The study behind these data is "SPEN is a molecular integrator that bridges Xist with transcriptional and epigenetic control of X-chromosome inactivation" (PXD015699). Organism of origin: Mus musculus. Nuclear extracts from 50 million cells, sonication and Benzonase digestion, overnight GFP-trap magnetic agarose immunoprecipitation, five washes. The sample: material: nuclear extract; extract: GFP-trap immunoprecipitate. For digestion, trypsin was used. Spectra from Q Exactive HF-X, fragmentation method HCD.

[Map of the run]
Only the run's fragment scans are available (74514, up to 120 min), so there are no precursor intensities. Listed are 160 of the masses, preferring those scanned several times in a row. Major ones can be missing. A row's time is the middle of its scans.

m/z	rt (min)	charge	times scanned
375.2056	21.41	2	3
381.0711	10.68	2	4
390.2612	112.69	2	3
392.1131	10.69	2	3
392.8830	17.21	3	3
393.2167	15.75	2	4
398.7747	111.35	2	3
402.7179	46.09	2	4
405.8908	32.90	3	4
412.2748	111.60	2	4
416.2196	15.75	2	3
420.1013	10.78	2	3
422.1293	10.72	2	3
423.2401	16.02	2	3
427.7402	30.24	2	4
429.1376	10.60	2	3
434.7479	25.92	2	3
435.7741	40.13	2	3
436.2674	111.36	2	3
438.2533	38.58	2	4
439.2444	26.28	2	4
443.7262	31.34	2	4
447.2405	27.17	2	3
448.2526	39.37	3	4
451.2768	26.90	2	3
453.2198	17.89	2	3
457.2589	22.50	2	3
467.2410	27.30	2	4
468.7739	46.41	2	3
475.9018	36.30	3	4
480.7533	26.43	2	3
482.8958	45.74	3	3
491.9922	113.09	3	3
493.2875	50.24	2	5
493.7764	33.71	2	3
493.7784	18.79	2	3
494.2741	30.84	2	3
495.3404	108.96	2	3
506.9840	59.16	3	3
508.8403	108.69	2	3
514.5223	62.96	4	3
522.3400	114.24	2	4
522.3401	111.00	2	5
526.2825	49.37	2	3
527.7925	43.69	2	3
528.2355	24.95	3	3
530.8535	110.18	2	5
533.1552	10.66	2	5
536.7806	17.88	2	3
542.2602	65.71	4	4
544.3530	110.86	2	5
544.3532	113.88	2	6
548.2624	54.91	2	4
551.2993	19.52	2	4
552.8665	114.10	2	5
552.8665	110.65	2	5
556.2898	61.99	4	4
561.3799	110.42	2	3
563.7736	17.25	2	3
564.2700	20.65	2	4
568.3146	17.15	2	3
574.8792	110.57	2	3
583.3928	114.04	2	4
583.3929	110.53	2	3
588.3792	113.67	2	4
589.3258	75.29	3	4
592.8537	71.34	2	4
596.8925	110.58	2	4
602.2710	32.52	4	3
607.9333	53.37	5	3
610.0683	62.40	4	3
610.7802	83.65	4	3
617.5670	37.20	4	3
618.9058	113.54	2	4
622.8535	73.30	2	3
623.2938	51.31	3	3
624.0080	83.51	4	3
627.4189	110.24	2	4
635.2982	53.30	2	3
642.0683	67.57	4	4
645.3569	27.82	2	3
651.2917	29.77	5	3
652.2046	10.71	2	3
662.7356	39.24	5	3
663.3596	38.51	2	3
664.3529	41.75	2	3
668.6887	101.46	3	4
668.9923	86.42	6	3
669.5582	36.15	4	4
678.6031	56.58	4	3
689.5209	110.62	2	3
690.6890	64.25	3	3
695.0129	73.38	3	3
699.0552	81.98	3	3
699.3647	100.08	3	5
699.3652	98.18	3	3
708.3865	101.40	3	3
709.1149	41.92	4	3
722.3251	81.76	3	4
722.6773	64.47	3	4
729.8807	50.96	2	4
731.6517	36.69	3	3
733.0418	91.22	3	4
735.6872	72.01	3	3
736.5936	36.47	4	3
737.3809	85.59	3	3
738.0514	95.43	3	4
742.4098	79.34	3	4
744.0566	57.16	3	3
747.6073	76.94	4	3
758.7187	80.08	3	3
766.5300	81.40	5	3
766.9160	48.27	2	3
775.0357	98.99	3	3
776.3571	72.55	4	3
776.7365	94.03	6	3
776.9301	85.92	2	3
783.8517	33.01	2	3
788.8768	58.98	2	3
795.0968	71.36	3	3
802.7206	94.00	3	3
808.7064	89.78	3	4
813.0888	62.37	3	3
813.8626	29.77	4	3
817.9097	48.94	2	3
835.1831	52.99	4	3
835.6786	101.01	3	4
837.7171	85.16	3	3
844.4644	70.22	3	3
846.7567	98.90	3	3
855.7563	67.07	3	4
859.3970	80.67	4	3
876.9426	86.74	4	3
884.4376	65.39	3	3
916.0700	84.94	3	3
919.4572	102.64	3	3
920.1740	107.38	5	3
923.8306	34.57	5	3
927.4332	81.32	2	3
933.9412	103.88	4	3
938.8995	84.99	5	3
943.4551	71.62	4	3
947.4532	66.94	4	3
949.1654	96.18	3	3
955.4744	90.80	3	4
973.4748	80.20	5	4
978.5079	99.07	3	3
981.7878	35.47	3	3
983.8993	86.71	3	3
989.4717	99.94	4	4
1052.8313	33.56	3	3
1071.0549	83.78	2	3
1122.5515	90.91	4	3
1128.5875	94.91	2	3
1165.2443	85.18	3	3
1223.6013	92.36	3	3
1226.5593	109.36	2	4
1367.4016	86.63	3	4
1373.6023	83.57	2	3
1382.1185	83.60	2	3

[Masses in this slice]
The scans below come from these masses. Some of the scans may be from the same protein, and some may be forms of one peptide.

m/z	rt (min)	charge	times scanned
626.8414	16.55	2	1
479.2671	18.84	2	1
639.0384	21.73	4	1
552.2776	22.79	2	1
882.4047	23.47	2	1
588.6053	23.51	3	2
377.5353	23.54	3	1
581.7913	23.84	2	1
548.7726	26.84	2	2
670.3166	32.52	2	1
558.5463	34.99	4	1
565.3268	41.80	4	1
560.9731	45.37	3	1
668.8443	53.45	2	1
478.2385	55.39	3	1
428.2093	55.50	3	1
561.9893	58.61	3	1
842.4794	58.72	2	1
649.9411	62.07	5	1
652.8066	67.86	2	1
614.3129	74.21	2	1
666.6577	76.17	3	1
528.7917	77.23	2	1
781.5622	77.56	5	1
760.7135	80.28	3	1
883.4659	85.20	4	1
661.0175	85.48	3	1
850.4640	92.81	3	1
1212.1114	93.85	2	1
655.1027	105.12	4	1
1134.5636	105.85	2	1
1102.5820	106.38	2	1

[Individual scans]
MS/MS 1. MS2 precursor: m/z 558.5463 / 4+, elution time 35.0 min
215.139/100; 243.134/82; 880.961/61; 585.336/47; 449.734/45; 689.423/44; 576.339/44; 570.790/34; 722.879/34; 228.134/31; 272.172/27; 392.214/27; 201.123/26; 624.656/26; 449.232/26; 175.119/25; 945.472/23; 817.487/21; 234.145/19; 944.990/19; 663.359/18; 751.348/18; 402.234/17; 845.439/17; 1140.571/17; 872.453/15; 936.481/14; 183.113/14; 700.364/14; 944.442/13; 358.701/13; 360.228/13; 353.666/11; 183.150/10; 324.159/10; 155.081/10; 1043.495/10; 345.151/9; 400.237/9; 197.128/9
Assignments: 215.139 a2 | 228.134 internal VQ | 234.145 y2 | 243.134 b2 | 392.214 y4 | 400.237 y8-H2O²⁺ | 576.339 y6 | 663.359 y18³⁺ | 689.423 y7 | 817.487 y8 | 845.439 y15²⁺ | 872.453 y16-NH3²⁺ | 880.961 y16²⁺ | 936.481 y17-NH3²⁺ | 944.990 y17²⁺
Candidates:
1) LEVQATDREENKQIALGTSK selected as M+1 [0.90]
Protein: DNA topoisomerase 1 (Top1, Q04750)

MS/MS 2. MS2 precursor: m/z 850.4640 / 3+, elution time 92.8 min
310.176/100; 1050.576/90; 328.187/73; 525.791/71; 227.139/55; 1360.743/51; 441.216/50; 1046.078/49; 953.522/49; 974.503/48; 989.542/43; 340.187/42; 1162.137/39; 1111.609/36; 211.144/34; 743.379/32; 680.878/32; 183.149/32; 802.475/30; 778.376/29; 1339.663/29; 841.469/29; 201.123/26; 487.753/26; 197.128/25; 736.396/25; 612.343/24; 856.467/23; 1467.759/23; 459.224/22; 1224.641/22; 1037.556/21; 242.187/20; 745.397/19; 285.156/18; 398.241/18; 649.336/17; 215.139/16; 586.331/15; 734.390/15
Assignments: 197.128 internal LT-H2O | 201.123 internal IS | 215.139 internal LT | 227.139 b2 | 242.187 internal IK | 285.156 internal LNG | 310.176 b3-H2O | 328.187 b3 | 398.241 internal LNGL | 441.216 b4-H2O | 459.224 b4 | 525.791 y9²⁺ | 612.343 y5 | 734.390 y13²⁺ | 743.379 b7 | 856.467 b8 | 953.522 y8 | 989.542 y18²⁺ | 1037.556 y19-NH3²⁺ | 1046.078 y19²⁺ | 1050.576 y9 | 1111.609 y20²⁺ | 1162.137 y21²⁺ | 1224.641 y11 | 1339.663 y12 | 1467.759 y13
Candidates:
1) (ac)-ALTMLNGLLIKDSSPPMLHQISK [0.99]
Protein: Zinc finger SWIM domain-containing protein 1 (Zswim1, Q9CWV7)

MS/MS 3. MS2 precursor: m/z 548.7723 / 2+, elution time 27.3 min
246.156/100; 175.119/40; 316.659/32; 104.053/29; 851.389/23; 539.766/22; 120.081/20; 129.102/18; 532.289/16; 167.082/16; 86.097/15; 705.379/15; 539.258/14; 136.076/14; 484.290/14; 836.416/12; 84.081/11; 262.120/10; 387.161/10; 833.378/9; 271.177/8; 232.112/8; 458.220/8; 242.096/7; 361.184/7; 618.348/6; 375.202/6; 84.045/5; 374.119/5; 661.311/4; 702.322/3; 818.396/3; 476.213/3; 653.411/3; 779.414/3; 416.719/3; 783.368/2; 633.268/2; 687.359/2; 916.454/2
Assignments: nothing assigned
Candidates: unassigned

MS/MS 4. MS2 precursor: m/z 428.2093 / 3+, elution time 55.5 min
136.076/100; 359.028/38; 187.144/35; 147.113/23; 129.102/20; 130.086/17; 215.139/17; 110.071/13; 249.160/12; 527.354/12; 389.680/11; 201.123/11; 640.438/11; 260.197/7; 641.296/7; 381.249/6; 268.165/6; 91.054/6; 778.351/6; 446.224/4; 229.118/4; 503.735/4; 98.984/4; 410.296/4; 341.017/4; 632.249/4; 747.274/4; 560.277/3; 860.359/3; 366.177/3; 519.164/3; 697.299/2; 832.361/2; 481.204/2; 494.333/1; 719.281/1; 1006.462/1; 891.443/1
Assignments: 110.071 immonium H | 129.102 y1-H2O | 130.086 y1-NH3 | 136.076 immonium Y | 147.113 y1 | 201.123 internal LD-CO | 229.118 internal LD | 249.160 a2 | 260.197 y2 | 366.177 internal DLH | 389.680 y6²⁺ | 446.224 y7²⁺ | 481.204 internal DLHD | 503.735 y8²⁺ | 519.164 internal HDCY | 560.277 y9²⁺ | 641.296 y5 | 778.351 y6 | 832.361 a7 | 860.359 b7 | 891.443 y7 | 1006.462 y8
Candidates:
1) YLDLHDCYLK [0.99]
Protein: Splicing factor 3A subunit 3 (Sf3a3, Q9D554)

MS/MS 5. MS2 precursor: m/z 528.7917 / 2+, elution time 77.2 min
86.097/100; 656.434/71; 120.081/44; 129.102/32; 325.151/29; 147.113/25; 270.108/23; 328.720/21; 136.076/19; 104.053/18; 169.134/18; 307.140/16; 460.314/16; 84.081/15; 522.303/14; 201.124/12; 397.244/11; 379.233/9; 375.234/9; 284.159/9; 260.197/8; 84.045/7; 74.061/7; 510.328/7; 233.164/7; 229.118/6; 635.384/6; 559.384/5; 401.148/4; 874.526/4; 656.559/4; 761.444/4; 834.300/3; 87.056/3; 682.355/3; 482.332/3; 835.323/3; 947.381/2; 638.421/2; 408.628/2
Assignments: 74.061 immonium T | 84.045 a1 | 84.081 immonium K-NH3 | 86.097 immonium L/I | 104.053 immonium M | 129.102 y1-H2O | 147.113 y1 | 201.124 internal SL | 260.197 y2 | 270.108 b3 | 284.159 internal PVS | 328.720 y6²⁺ | 397.244 internal PVSL | 401.148 b4 | 460.314 y4 | 510.328 internal PVSLL | 559.384 y5 | 638.421 y6-H2O | 656.434 y6
Candidates:
1) (pyro)-QGTMPVSLLK [0.99]
Protein: Nucleoporin Nup43 (Nup43, P59235)

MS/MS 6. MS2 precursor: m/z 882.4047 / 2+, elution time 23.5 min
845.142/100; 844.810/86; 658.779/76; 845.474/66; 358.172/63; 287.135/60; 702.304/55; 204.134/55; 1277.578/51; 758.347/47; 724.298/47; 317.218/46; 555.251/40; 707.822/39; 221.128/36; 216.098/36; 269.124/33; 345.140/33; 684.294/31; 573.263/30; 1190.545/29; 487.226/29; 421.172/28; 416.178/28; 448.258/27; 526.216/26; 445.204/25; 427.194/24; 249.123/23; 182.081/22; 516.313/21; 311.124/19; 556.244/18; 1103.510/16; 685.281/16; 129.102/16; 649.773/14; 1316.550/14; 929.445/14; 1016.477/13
Assignments: 129.102 y1-H2O | 204.134 y2 | 216.098 internal SQ | 221.128 a2 | 249.123 b2 | 317.218 y3 | 345.140 internal SQE | 448.258 y4 | 487.226 b4 | 649.773 b12-H2O²⁺ | 658.779 b12²⁺ | 707.822 y13²⁺ | 724.298 b13²⁺ | 758.347 y14²⁺ | 929.445 y8 | 1016.477 y9 | 1103.510 y10 | 1190.545 y11 | 1277.578 y12 | 1316.550 b12
Candidates:
1) TFTHSSSSHSQEMLGK [0.99]
Protein: Zinc finger and BTB domain-containing protein 44 (Zbtb44, Q8R0A2)

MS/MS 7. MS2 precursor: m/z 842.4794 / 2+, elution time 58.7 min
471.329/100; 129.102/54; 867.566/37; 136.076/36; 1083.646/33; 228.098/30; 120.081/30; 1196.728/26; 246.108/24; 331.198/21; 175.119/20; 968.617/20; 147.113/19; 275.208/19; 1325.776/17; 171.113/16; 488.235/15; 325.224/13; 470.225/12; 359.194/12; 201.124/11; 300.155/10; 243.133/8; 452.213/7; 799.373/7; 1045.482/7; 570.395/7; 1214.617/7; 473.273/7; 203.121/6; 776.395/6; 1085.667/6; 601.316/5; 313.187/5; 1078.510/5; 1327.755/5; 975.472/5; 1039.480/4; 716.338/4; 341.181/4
Assignments: 129.102 y1-H2O | 147.113 y1 | 171.113 internal GL | 201.124 internal SL | 228.098 b3-H2O | 243.133 internal LE | 246.108 b3 | 275.208 y2 | 300.155 internal GLE | 325.224 internal PVK | 331.198 a4 | 341.181 b4-H2O | 359.194 b4 | 470.225 b5-H2O | 471.329 y4 | 488.235 b5 | 570.395 y5 | 601.316 b6 | 716.338 b7 | 799.373 b8-H2O | 867.566 y8 | 968.617 y9 | 1083.646 y10 | 1196.728 y11 | 1325.776 y12
Candidates:
1) STGLELDTPSLVPVKK [0.99]
Protein: Serine/threonine-protein phosphatase 1 regulatory subunit 10 (Ppp1r10, Q80W00)

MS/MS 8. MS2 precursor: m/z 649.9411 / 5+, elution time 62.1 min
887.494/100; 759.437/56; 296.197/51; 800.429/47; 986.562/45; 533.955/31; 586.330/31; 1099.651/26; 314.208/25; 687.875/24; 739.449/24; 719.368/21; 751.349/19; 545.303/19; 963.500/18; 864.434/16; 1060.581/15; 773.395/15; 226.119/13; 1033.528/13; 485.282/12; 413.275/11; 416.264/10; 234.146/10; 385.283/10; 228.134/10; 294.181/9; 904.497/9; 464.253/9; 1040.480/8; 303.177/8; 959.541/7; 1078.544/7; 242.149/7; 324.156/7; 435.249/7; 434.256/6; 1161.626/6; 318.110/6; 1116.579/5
Assignments: 228.134 b2 | 324.156 internal PPE | 434.256 y3 | 533.955 y14³⁺ | 687.875 y12²⁺ | 751.349 b7 | 773.395 b14²⁺ | 800.429 y14²⁺ | 864.434 b8 | 904.497 y7 | 963.500 b9 | 1033.528 y8 | 1161.626 y9
Candidates:
1) INHSNNAIVKPPEMTPQAAAKELEEVMKR [0.90]
Protein: Splicing regulatory glutamine/lysine-rich protein 1 (Srek1, Q8BZX4)

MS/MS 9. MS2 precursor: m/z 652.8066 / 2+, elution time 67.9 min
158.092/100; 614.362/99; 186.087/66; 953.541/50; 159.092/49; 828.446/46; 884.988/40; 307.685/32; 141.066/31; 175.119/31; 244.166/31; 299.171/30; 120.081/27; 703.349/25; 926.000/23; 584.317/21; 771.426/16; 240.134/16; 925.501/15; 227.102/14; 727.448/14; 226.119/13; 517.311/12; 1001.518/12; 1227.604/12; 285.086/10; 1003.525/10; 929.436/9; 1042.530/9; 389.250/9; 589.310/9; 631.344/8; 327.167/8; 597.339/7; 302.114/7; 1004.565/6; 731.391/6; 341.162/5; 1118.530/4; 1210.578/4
Assignments: 120.081 immonium F | 159.092 immonium W | 244.166 y2 | 302.114 b2 | 584.317 y5 | 731.391 y6 | 1118.530 y10
Candidates:
1) WDNGTFPGWPK [0.99]
Protein: Splicing factor 3A subunit 3 (Sf3a3, Q9D554)

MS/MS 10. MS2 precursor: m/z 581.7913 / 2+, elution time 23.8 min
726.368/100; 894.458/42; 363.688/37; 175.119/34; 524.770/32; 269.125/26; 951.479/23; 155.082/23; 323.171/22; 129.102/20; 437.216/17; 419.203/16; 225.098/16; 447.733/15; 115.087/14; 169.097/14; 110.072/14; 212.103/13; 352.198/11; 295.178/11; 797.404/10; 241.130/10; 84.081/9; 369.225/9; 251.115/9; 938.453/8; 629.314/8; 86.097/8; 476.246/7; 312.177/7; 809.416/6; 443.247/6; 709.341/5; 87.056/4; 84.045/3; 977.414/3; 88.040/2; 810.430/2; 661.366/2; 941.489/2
Assignments: 87.056 a2 | 110.072 immonium H | 155.082 internal GP | 169.097 internal PA | 175.119 y1 | 212.103 b3 | 241.130 a4 | 251.115 b4-H2O | 269.125 b4 | 312.177 y2 | 323.171 internal PGPA | 363.688 y6²⁺ | 419.203 b6-H2O | 437.216 b6 | 447.733 y8²⁺ | 476.246 y9²⁺ | 524.770 y10²⁺ | 629.314 y5 | 709.341 y6-NH3 | 726.368 y6 | 797.404 y7 | 894.458 y8 | 951.479 y9
Candidates:
1) GGPGPAPGPYHR [0.99]
Protein: Serine/threonine-protein phosphatase 1 regulatory subunit 10 (Ppp1r10, Q80W00)

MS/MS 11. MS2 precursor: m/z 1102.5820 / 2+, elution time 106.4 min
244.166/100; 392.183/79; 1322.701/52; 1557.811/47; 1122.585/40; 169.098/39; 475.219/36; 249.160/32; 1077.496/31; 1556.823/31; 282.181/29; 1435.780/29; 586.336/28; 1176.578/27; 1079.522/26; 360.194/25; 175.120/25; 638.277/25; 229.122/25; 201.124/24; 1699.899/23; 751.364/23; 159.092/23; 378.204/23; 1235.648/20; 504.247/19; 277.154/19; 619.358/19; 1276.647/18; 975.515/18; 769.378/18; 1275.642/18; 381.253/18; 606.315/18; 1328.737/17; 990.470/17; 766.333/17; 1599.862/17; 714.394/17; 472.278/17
Assignments: 201.124 a2 | 229.122 b2 | 244.166 y2 | 249.160 internal YI-CO | 277.154 internal YI | 360.194 internal YIT-H2O | 378.204 internal YIT | 392.183 b3 | 472.278 y4 | 504.247 internal IFDQ | 606.315 b5 | 751.364 b6-H2O | 769.378 b6 | 975.515 y8 | 1122.585 y9 | 1322.701 y11 | 1435.780 y12 | 1699.899 y14
Candidates:
1) LDYITYLSIFDQLFDIPK [0.99]
Protein: Splicing factor 3A subunit 3 (Sf3a3, Q9D554)

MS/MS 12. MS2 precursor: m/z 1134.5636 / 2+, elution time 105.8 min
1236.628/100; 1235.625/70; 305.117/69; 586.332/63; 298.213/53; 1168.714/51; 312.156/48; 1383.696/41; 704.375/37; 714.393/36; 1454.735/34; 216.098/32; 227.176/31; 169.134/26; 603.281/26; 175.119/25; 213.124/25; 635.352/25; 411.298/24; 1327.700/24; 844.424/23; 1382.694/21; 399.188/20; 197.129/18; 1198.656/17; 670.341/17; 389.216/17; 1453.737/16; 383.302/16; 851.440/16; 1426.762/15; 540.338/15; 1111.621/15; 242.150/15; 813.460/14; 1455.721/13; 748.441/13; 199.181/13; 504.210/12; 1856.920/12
Assignments: 175.119 y1 | 216.098 b2 | 704.375 y6 | 851.440 y7 | 1235.625 y10 | 1236.628 y10+i | 1382.694 y11 | 1383.696 y11+i | 1453.737 y12 | 1454.735 y12+i
Candidates:
1) SQPVDSSLAFPWTFPFGIDR selected as M+1 [0.90]
Protein: Zinc finger and BTB domain-containing protein 44 (Zbtb44, Q8R0A2)

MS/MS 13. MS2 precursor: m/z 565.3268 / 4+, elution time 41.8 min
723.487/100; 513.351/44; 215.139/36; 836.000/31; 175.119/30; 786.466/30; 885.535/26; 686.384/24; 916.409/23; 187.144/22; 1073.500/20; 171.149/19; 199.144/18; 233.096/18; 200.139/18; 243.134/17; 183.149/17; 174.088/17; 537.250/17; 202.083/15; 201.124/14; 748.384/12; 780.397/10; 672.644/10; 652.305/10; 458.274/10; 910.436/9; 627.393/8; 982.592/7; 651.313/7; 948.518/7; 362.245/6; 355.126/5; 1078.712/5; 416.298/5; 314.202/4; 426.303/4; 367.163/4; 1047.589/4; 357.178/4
Assignments: 171.149 internal VV-CO | 174.088 a2 | 175.119 y1 | 199.144 internal VV | 200.139 y3-NH3²⁺ | 201.124 internal TV | 202.083 b2 | 362.245 y6²⁺ | 416.298 y3 | 513.351 y4 | 723.487 y6 | 786.466 y13²⁺ | 836.000 y14²⁺ | 885.535 y15²⁺ | 1078.712 y9
Candidates:
1) NSSTVVVSDKYNLKPIPLKR [0.99]
Protein: Serine/threonine-protein phosphatase 1 regulatory subunit 10 (Ppp1r10, Q80W00)

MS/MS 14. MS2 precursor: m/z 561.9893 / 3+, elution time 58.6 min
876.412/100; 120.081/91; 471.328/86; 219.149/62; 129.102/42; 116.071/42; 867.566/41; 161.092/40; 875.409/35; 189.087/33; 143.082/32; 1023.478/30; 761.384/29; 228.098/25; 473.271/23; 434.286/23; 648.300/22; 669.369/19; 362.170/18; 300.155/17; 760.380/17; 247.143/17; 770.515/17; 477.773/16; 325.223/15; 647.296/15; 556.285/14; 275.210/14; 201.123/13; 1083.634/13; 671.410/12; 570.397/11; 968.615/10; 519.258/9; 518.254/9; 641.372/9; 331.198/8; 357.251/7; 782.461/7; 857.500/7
The same neutral mass as scan 7, at another charge and at about the same time. The peaks in common include that scan's y2, y4, y5, y8, y9 and y10.
Assignments: 129.102 y1-H2O | 161.092 a2 | 189.087 b2 | 228.098 b3-H2O | 275.210 y2 | 300.155 internal GLE | 325.223 internal PVK | 357.251 y3-NH3 | 434.286 y8²⁺ | 471.328 y4 | 570.397 y5 | 770.515 y7 | 867.566 y8 | 968.615 y9 | 1083.634 y10
Candidates:
1) STGLELDTPSLVPVKK [0.99]
Protein: Serine/threonine-protein phosphatase 1 regulatory subunit 10 (Ppp1r10, Q80W00)
Likely co-fragmented peptide: VFDLEDEVR, charge 2, m/z 561.28; its peaks: 247.143 b2 | 362.170 b3 | 518.254 y4 | 647.296 y5 | 760.380 y6 | 875.409 y7

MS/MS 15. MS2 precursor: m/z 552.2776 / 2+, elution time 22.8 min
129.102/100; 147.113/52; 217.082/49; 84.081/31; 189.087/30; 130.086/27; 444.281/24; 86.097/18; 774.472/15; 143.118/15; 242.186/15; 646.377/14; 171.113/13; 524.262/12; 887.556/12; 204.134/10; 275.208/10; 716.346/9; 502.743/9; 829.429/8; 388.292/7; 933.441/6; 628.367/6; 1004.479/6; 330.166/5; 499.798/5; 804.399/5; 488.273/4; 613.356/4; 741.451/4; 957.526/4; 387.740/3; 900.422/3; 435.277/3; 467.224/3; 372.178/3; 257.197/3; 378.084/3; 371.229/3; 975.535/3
Assignments: 84.081 immonium K-NH3 | 129.102 y1-H2O | 130.086 y1-NH3 | 143.118 a2 | 147.113 y1 | 171.113 b2 | 204.134 y2 | 467.224 y7²⁺ | 502.743 y8²⁺ | 804.399 y6 | 900.422 b7 | 933.441 y7 | 1004.479 y8
Candidates:
1) VAEWREEGK [0.99]
Protein: RuvB-like 2 (Ruvbl2, Q9WTM5)

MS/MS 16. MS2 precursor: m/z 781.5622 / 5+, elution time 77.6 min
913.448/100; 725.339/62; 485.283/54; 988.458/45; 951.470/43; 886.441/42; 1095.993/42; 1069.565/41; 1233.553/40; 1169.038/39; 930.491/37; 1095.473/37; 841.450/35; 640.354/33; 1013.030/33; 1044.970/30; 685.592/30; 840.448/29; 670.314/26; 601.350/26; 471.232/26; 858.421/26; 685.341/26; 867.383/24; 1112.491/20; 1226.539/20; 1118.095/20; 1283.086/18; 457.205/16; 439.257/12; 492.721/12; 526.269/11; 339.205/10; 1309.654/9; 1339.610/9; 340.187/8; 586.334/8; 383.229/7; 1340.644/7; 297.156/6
Assignments: 457.205 b8²⁺ | 471.232 b4 | 492.721 b9²⁺ | 526.269 y4 | 670.314 b12²⁺ | 858.421 y14²⁺ | 988.458 y8-H2O | 1044.970 y17²⁺ | 1095.473 y18²⁺ | 1112.491 b10 | 1169.038 y19²⁺ | 1226.539 b11 | 1233.553 b22²⁺ | 1283.086 y21²⁺ | 1339.610 b12
Candidates:
1) ARENPSEEAQNLVEFTDEEGYGRYLDLHDCYLK [0.90]
Protein: Splicing factor 3A subunit 3 (Sf3a3, Q9D554)

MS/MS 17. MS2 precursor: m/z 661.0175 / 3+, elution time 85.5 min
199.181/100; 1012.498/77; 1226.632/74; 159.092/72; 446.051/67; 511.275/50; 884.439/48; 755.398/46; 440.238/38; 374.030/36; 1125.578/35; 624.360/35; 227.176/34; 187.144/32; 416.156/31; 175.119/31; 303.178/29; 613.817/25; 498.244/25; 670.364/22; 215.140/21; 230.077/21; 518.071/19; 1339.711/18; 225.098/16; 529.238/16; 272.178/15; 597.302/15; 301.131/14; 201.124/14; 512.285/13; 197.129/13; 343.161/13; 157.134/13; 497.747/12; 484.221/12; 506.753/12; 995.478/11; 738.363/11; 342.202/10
Assignments: 159.092 immonium W | 175.119 y1 | 187.144 internal IT-CO | 197.129 internal IT-H2O | 199.181 a2 | 215.140 internal IT | 227.176 b2 | 230.077 internal DN | 301.131 internal NW | 303.178 y3 | 342.202 b3 | 343.161 internal LDN | 416.156 internal DNW | 440.238 y4 | 497.747 y9-H2O²⁺ | 498.244 y9-NH3²⁺ | 506.753 y9²⁺ | 511.275 y5 | 529.238 internal LDNW | 613.817 y11²⁺ | 624.360 y6 | 670.364 y12²⁺ | 738.363 y7-NH3 | 755.398 b6 | 884.439 y8 | 995.478 y9-NH3 | 1012.498 y9 | 1125.578 y10 | 1226.632 b10 | 1339.711 y12
Candidates:
1) ILDNWITIQEMLAHGAR [0.99]
Protein: PDZ domain-containing protein 4 (Pdzd4, Q9QY39)

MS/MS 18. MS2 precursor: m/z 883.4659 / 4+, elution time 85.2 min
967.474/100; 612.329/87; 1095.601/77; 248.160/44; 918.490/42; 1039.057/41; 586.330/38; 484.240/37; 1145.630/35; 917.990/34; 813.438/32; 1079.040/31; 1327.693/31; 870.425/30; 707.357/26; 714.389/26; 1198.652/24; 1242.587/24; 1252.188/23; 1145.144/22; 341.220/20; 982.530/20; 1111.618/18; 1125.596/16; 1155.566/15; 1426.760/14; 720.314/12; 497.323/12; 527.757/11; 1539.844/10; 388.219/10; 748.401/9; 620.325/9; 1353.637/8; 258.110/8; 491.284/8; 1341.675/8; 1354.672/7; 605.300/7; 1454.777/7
Assignments: 248.160 y2 | 484.240 y8²⁺ | 491.284 y4 | 527.757 y9²⁺ | 620.325 y5 | 707.357 y6 | 870.425 y7 | 967.474 y8 | 1039.057 b19²⁺ | 1095.601 b20²⁺ | 1145.144 b21²⁺ | 1155.566 y10 | 1242.587 y11 | 1252.188 y22²⁺ | 1353.637 b13
Candidates:
1) GTSYQSPHGIPIDLLDRLLIVSTSPYSEKDTK [0.90]
Protein: RuvB-like 2 (Ruvbl2, Q9WTM5)

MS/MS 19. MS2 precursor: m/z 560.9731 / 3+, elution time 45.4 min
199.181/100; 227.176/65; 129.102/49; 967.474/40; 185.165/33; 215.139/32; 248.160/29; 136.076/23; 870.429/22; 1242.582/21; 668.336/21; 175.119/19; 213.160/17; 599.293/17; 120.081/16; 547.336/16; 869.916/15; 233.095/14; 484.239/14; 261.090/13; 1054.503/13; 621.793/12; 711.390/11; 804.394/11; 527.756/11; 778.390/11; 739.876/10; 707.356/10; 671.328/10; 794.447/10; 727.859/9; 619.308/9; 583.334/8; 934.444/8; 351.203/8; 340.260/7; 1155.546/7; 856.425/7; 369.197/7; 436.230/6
Compared with scan 18, the neutral mass is about 1849.94 Da lighter. Shared peaks include scan 18's y2, y6, y7, y8, y8²⁺, y9²⁺, y10 and y11.
Assignments: 129.102 y1-H2O | 136.076 immonium Y | 185.165 internal IV-CO | 199.181 a2 | 213.160 internal IV | 227.176 b2 | 248.160 y2 | 340.260 b3 | 484.239 y8²⁺ | 527.756 y9²⁺ | 621.793 y11²⁺ | 671.328 y12²⁺ | 707.356 y6 | 870.429 y7 | 967.474 y8 | 1054.503 y9 | 1155.546 y10 | 1242.582 y11
Candidates:
1) LLIVSTSPYSEKDTK [0.99]
Protein: RuvB-like 2 (Ruvbl2, Q9WTM5)
Likely co-fragmented peptide: HIANYISGIQTIGHR, charge 3, m/z 560.64; its peaks: 175.119 y1 | 369.197 y3 | 436.230 b4 | 583.334 y5 | 599.293 b5 | 711.390 y6 | 856.425 b8

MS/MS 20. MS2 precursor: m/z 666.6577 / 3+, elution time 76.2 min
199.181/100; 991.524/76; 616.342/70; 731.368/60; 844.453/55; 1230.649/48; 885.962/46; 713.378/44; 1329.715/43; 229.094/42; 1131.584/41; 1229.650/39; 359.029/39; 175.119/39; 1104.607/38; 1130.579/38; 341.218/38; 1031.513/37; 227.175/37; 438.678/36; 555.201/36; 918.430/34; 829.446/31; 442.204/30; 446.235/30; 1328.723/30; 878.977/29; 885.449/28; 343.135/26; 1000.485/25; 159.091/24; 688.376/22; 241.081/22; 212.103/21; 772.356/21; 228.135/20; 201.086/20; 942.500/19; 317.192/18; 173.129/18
Assignments: 175.119 y1 | 241.081 b2-NH3 | 317.192 y3 | 438.678 b8-H2O²⁺ | 446.235 y4 | 555.201 b5-H2O | 616.342 y6 | 713.378 y13²⁺ | 731.368 y7 | 844.453 y8 | 991.524 y9 | 1104.607 y10
Candidates:
1) QEAEDPSHLFLDGLEAAR [0.99]
Protein: Zinc finger protein 462 (Zfp462, B1AWL5)

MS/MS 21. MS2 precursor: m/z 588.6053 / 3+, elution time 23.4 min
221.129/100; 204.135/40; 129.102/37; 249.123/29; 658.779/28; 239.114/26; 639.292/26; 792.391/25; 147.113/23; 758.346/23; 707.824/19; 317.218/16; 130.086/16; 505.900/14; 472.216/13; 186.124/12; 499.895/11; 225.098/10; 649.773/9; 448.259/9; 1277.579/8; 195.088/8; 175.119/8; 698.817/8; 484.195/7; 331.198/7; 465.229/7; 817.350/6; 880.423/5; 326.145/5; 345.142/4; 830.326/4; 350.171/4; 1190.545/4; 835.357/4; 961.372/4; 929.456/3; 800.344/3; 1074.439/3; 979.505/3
Same neutral mass as scan 6, at another charge and at about the same time. Shared peaks include scan 6's y2, y3, y4, y8, y11, y12, y13²⁺ and y14²⁺.
Assignments: 129.102 y1-H2O | 130.086 y1-NH3 | 147.113 y1 | 186.124 y2-H2O | 204.135 y2 | 221.129 a2 | 225.098 internal HS | 239.114 internal TH | 249.123 b2 | 317.218 y3 | 326.145 internal THS | 345.142 internal SQE | 350.171 b3 | 448.259 y4 | 465.229 y8²⁺ | 472.216 y13³⁺ | 505.900 y14³⁺ | 639.292 y12²⁺ | 649.773 b12-H2O²⁺ | 658.779 b12²⁺ | 698.817 y13-H2O²⁺ | 707.824 y13²⁺ | 758.346 y14²⁺ | 792.391 y7 | 800.344 b15-H2O²⁺ | 817.350 b8-H2O | 835.357 b8 | 929.456 y8 | 1190.545 y11 | 1277.579 y12
Candidates:
1) TFTHSSSSHSQEMLGK [0.99]
Protein: Zinc finger and BTB domain-containing protein 44 (Zbtb44, Q8R0A2)

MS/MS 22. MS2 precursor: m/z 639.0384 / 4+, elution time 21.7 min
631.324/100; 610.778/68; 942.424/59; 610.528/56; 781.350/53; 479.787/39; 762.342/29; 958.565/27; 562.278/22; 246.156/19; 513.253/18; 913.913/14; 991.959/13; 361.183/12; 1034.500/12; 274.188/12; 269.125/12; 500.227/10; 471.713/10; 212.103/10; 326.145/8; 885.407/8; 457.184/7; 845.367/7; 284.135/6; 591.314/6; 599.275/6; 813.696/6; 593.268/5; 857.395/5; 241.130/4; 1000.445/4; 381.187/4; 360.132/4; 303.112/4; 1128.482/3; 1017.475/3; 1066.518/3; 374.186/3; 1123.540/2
Assignments: 212.103 b3 | 241.130 a4 | 269.125 b4 | 303.112 internal GGGM | 326.145 b5 | 457.184 internal PGGGGM | 471.713 y10²⁺ | 500.227 y11²⁺ | 513.253 y5 | 610.528 y27⁴⁺ | 610.778 y27⁴⁺+i | 762.342 y25³⁺ | 781.350 y26³⁺ | 813.696 y27³⁺ | 845.367 y9 | 885.407 y18²⁺ | 913.913 y19²⁺ | 942.424 y10 | 991.959 y21²⁺ | 1128.482 y12
Candidates:
1) GGPGGGGMVGGGGHRPHEGPGGSMGSGHR [0.90]
Protein: Serine/threonine-protein phosphatase 1 regulatory subunit 10 (Ppp1r10, Q80W00)

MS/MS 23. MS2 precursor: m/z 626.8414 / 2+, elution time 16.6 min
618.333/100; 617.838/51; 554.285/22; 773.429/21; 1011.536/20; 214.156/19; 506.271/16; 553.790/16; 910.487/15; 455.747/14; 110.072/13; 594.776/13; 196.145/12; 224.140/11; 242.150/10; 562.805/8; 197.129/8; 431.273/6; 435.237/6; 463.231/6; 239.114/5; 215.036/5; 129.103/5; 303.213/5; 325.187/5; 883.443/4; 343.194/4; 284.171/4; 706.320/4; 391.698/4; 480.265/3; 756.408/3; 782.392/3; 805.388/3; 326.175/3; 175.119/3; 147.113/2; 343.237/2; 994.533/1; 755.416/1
Assignments: 110.072 immonium H | 129.103 y1-H2O | 147.113 y1 | 214.156 a2 | 224.140 b2-H2O | 239.114 internal TH | 242.150 b2 | 303.213 y2 | 325.187 b3-H2O | 326.175 b3-NH3 | 343.194 b3 | 431.273 y3 | 455.747 y7²⁺ | 463.231 b4-NH3 | 506.271 y8²⁺ | 553.790 b9²⁺ | 617.838 prec-H2O²⁺ | 618.333 prec-NH3²⁺ | 706.320 b6-NH3 | 755.416 y6-H2O | 756.408 y6-NH3 | 773.429 y6 | 805.388 b7-NH3 | 910.487 y7 | 1011.536 y8
Candidates:
1) QLTHENVQRK [0.99]
Protein: Splicing factor 3A subunit 3 (Sf3a3, Q9D554)

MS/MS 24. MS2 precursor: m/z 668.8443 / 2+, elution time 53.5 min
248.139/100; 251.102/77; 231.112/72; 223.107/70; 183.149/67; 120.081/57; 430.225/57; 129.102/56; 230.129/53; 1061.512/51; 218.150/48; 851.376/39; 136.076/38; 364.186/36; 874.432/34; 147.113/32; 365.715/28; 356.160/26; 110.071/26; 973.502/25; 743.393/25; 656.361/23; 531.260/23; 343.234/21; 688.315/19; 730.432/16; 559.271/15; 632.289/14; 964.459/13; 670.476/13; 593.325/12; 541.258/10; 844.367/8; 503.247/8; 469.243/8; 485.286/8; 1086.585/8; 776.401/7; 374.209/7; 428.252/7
Assignments: 129.102 y1-H2O | 136.076 immonium Y | 147.113 y1 | 223.107 a2 | 251.102 b2 | 343.234 y3 | 364.186 b3 | 656.361 y6 | 743.393 y7 | 874.432 y8 | 973.502 y9 | 1086.585 y10
Candidates:
1) SYIVMSPESPVK [0.99]
Protein: Zinc finger and BTB domain-containing protein 44 (Zbtb44, Q8R0A2)
Likely co-fragmented peptide: QFPLYEEPDAK, charge 2, m/z 668.83; its peaks: 218.150 y2 | 559.271 y5 | 688.315 y6 | 851.376 y7 | 964.459 y8 | 1061.512 y9

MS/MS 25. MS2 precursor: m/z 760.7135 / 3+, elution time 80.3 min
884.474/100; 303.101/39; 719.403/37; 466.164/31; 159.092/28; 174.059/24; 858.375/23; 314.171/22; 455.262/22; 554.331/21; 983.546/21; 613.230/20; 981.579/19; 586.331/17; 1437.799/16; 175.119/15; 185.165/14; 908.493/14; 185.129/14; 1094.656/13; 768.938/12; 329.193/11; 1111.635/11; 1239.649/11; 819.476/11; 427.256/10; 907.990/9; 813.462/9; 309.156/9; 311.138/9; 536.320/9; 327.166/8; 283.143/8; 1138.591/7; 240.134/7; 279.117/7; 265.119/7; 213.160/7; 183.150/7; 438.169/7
Assignments: 174.059 b1 | 175.119 y1 | 279.117 internal FM | 283.143 internal YF-CO | 303.101 b2 | 309.156 internal PTQ-H2O | 311.138 internal YF | 327.166 internal PTQ | 438.169 a3 | 455.262 internal PTQK | 466.164 b3 | 554.331 internal PTQKV | 613.230 b4 | 719.403 y12²⁺ | 768.938 y13²⁺ | 884.474 y7 | 907.990 y15²⁺ | 908.493 y15²⁺+i | 983.546 y8 | 1111.635 y9 | 1437.799 y12
Candidates:
1) (ac)-MEYFMVPTQKVPSLQHFR [0.99]
Protein: Activator protein 4 (Tfap4, Q9JIZ5)

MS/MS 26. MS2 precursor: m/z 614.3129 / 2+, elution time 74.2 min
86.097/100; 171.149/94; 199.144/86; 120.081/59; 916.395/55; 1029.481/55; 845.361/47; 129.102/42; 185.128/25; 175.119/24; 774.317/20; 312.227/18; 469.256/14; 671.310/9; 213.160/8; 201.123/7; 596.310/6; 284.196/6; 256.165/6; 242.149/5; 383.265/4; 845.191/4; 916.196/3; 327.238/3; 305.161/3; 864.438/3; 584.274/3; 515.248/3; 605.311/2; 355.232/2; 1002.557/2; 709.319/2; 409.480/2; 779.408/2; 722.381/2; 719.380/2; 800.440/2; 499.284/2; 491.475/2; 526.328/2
Assignments: 86.097 immonium L/I | 120.081 immonium F | 171.149 a2 | 175.119 y1 | 185.128 internal LA | 199.144 b2 | 213.160 internal VL | 256.165 internal LAA | 284.196 internal VLA | 305.161 y2-NH3 | 312.227 b3 | 355.232 internal VLAA | 383.265 b4 | 469.256 y3 | 515.248 y9²⁺ | 584.274 y4 | 605.311 prec-H2O²⁺ | 671.310 y5 | 774.317 y6 | 845.361 y7 | 916.395 y8 | 1029.481 y9
Candidates:
1) VVLAACSDFFR [0.99]
Protein: Zinc finger and BTB domain-containing protein 44 (Zbtb44, Q8R0A2)

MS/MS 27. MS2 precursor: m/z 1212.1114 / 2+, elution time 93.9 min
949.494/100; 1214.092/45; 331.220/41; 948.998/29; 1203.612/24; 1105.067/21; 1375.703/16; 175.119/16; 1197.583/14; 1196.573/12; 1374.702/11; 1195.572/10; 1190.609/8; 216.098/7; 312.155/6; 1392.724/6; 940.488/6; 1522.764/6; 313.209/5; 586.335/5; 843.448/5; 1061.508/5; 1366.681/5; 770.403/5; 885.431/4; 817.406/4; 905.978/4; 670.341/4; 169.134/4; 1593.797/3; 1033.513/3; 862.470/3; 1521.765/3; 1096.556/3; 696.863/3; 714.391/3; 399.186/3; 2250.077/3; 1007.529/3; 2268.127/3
Assignments: 175.119 y1 | 216.098 b2 | 312.155 internal PVD | 313.209 y2-H2O | 331.220 y2 | 399.186 internal PVDS | 843.448 y7-NH3 | 885.431 b9 | 940.488 y16-NH3²⁺ | 948.998 y16²⁺ | 1374.702 y11-NH3 | 1375.703 y11-NH3+i | 1521.765 y12-NH3 | 1522.764 y12-NH3+i
Candidates:
1) SQPVDSSLAFPWTFPFGIDRR [0.90]
Protein: Zinc finger and BTB domain-containing protein 44 (Zbtb44, Q8R0A2)

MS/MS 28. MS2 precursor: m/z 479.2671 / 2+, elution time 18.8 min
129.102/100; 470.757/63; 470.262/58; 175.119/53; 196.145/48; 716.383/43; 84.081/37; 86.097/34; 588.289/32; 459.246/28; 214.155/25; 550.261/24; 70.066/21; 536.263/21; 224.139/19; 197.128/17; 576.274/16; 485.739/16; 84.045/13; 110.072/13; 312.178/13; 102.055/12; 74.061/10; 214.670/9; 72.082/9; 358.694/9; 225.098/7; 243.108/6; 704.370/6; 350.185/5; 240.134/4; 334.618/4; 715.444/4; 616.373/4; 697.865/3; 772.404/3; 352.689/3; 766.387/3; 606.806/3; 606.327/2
Assignments: 84.045 immonium E-H2O | 84.081 immonium K-NH3 | 86.097 immonium L/I | 102.055 immonium E | 110.072 immonium H | 175.119 y1 | 214.155 a2 | 224.139 b2-H2O | 312.178 y2 | 350.185 y5-NH3²⁺ | 358.694 y5²⁺ | 459.246 y3 | 470.262 prec-H2O²⁺ | 470.757 prec-NH3²⁺ | 588.289 y4 | 716.383 y5 | 766.387 b6-NH3
Candidates:
1) QIKEFHR [0.99]
Protein: Splicing factor 3A subunit 3 (Sf3a3, Q9D554)

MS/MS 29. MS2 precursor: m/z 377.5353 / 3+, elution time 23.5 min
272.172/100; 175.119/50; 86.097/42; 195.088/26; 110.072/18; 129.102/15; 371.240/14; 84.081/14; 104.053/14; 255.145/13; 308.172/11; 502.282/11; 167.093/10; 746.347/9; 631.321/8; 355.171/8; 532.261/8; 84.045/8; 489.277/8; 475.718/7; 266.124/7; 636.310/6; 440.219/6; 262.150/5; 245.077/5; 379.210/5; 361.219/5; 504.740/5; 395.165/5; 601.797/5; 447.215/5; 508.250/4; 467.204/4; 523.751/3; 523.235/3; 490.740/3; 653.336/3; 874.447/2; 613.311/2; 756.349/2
Assignments: 84.045 immonium E-H2O | 86.097 immonium L/I | 175.119 y1 | 262.150 y2 | 756.349 b8
Candidates:
1) SAETPGRGISR [0.60]
2) QRDLEGAVSR [0.15]
Protein: Isoform 2 of Alpha-1,6-mannosylglycoprotein 6-beta-N-acetylglucosaminyltransferase B (Mgat5b, Q765H6-2), if the peptide is right
Likely co-fragmented peptide: LGHAEQKDEMVPR, charge 4, m/z 378.19; its peaks: 272.172 y2 | 308.172 b3 | 371.240 y3 | 379.210 b4 | 502.282 y4 | 508.250 b5 | 631.321 y5 | 636.310 b6 | 746.347 y6 | 874.447 y7

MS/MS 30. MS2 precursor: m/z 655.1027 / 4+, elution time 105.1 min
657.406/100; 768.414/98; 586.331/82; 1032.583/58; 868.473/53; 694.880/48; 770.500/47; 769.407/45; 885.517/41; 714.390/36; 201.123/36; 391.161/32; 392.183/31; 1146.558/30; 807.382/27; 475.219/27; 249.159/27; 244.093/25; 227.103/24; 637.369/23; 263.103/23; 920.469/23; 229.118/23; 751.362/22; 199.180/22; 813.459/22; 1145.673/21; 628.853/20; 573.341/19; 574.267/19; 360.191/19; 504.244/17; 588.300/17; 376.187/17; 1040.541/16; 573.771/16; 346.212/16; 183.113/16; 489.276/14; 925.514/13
Compared with scan 11, the neutral mass is about 413.23 Da heavier. Shared peaks include scan 11's b2 and b3. Moved by the same mass: that scan's y2 to 657.406 (y5 here), y4 to 885.517 (y7 here).
Assignments: 201.123 a2 | 229.118 b2 | 244.093 internal DQ | 263.103 internal FD | 376.187 internal IFD | 391.161 internal FDQ | 392.183 b3 | 504.244 internal IFDQ | 573.341 y9²⁺ | 588.300 b5-H2O | 628.853 y10-NH3²⁺ | 637.369 y10²⁺ | 657.406 y5 | 694.880 y11²⁺ | 751.362 b6-H2O | 768.414 y12²⁺ | 770.500 y6 | 868.473 y14²⁺ | 885.517 y7 | 1032.583 y8 | 1145.673 y9
Candidates:
1) LDYITYLSIFDQLFDIPKERK [0.99]
Protein: Splicing factor 3A subunit 3 (Sf3a3, Q9D554)

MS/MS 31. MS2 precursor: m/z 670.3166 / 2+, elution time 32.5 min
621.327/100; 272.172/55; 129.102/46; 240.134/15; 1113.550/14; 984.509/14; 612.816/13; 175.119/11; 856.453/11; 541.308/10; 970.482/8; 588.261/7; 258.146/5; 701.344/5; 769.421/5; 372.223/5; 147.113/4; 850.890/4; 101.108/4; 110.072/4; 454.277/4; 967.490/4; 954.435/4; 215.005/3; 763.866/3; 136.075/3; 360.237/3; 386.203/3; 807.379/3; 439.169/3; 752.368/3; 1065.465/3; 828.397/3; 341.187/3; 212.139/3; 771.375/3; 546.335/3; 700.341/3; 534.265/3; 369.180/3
Assignments: 101.108 a1 | 175.119 y1 | 240.134 b2-H2O | 258.146 b2 | 272.172 y2 | 369.180 b3-NH3 | 386.203 b3 | 439.169 y3 | 454.277 y4-H3PO4 | 541.308 y5-H3PO4 | 588.261 b5 | 621.327 prec-H3PO4²⁺ | 701.344 b6 | 752.368 y6 | 769.421 y7-H3PO4 | 856.453 y8-H3PO4 | 954.435 y8 | 970.482 b9-H3PO4 | 984.509 y9-H3PO4 | 1065.465 y9-NH3 | 1113.550 y10-H3PO4
Candidates:
1) KEQSDISIS(ph)PR [0.99]
Protein: Arginine/serine-rich coiled-coil protein 2 (Rsrc2, S4R2L4)

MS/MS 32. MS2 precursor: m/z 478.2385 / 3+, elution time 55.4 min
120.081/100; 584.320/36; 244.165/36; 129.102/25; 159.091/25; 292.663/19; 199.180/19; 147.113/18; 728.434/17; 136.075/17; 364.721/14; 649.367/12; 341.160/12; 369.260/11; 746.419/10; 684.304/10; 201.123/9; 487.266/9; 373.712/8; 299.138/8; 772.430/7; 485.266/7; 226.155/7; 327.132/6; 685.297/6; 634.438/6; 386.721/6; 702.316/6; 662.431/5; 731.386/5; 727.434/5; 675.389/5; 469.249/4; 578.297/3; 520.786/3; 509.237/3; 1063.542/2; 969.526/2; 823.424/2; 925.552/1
Relative to scan 9, the neutral mass is about 128.10 Da heavier. Recurring here: that scan's y2, y5 and y6.
Assignments: 120.081 immonium F | 129.102 y1-H2O | 147.113 y1 | 159.091 immonium W | 226.155 y2-H2O | 244.165 y2 | 292.663 y5²⁺ | 341.160 internal PGW | 487.266 y4 | 584.320 y5 | 684.304 b6-H2O | 685.297 b6-NH3 | 702.316 b6 | 731.386 y6
Candidates:
1) KWDNGTFPGWPK [0.90]
Protein: Splicing factor 3A subunit 3 (Sf3a3, Q9D554)

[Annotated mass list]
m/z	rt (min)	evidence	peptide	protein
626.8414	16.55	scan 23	QLTHENVQRK	Sf3a3
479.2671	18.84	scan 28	QIKEFHR	Sf3a3
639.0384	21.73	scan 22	GGPGGGGMVGGGGHRPHEGPGGSMGSGHR	Ppp1r10
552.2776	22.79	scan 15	VAEWREEGK	Ruvbl2
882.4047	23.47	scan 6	TFTHSSSSHSQEMLGK	Zbtb44
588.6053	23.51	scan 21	TFTHSSSSHSQEMLGK	Zbtb44
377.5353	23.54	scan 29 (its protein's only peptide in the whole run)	SAETPGRGISR (uncertain)	Mgat5b, if the peptide is right (rests on one peptide)
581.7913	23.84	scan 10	GGPGPAPGPYHR	Ppp1r10
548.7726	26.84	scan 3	unassigned	-
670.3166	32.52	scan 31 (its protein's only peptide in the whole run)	KEQSDISIS(ph)PR	Rsrc2 (rests on one peptide)
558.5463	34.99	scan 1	LEVQATDREENKQIALGTSK selected as M+1	Top1
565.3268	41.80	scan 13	NSSTVVVSDKYNLKPIPLKR	Ppp1r10
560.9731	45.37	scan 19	LLIVSTSPYSEKDTK	Ruvbl2
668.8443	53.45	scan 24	SYIVMSPESPVK	Zbtb44
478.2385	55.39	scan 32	KWDNGTFPGWPK	Sf3a3
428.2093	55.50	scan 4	YLDLHDCYLK	Sf3a3
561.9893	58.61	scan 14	STGLELDTPSLVPVKK	Ppp1r10
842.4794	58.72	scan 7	STGLELDTPSLVPVKK	Ppp1r10
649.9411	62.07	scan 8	INHSNNAIVKPPEMTPQAAAKELEEVMKR	Srek1
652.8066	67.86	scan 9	WDNGTFPGWPK	Sf3a3
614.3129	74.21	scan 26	VVLAACSDFFR	Zbtb44
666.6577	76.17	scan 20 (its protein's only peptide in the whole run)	QEAEDPSHLFLDGLEAAR	Zfp462 (rests on one peptide)
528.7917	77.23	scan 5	(pyro)-QGTMPVSLLK	Nup43
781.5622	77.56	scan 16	ARENPSEEAQNLVEFTDEEGYGRYLDLHDCYLK	Sf3a3
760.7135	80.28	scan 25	(ac)-MEYFMVPTQKVPSLQHFR	Tfap4
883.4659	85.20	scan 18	GTSYQSPHGIPIDLLDRLLIVSTSPYSEKDTK	Ruvbl2
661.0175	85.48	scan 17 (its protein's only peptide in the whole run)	ILDNWITIQEMLAHGAR	Pdzd4 (rests on one peptide)
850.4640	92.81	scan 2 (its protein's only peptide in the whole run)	(ac)-ALTMLNGLLIKDSSPPMLHQISK	Zswim1 (rests on one peptide)
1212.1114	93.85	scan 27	SQPVDSSLAFPWTFPFGIDRR	Zbtb44
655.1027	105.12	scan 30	LDYITYLSIFDQLFDIPKERK	Sf3a3
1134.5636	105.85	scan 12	SQPVDSSLAFPWTFPFGIDR selected as M+1	Zbtb44
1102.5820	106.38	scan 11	LDYITYLSIFDQLFDIPK	Sf3a3

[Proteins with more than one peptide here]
- Scans 4, 9, 11, 16, 23, 28, 30 and 32: 8 peptides of Splicing factor 3A subunit 3 (Sf3a3, Q9D554). These scans cover residues 90-96, 116-148, 158-178, 220-231 and 339-348 of its 501 residues.
- Scans 6, 12, 21, 24, 26 and 27: 5 peptides of Zinc finger and BTB domain-containing protein 44 (Zbtb44, Q8R0A2). These scans cover residues 5-20, 47-57, 186-197 and 219-239 of its 453 residues.
- Scans 7, 10, 13, 14 and 22: 4 peptides of Serine/threonine-protein phosphatase 1 regulatory subunit 10 (Ppp1r10, Q80W00). These scans cover residues 210-245, 694-705 and 738-766 of its 888 residues.
- Scans 15, 18 and 19: 3 peptides of RuvB-like 2 (Ruvbl2, Q9WTM5). These scans cover residues 280-288 and 337-368 of its 463 residues.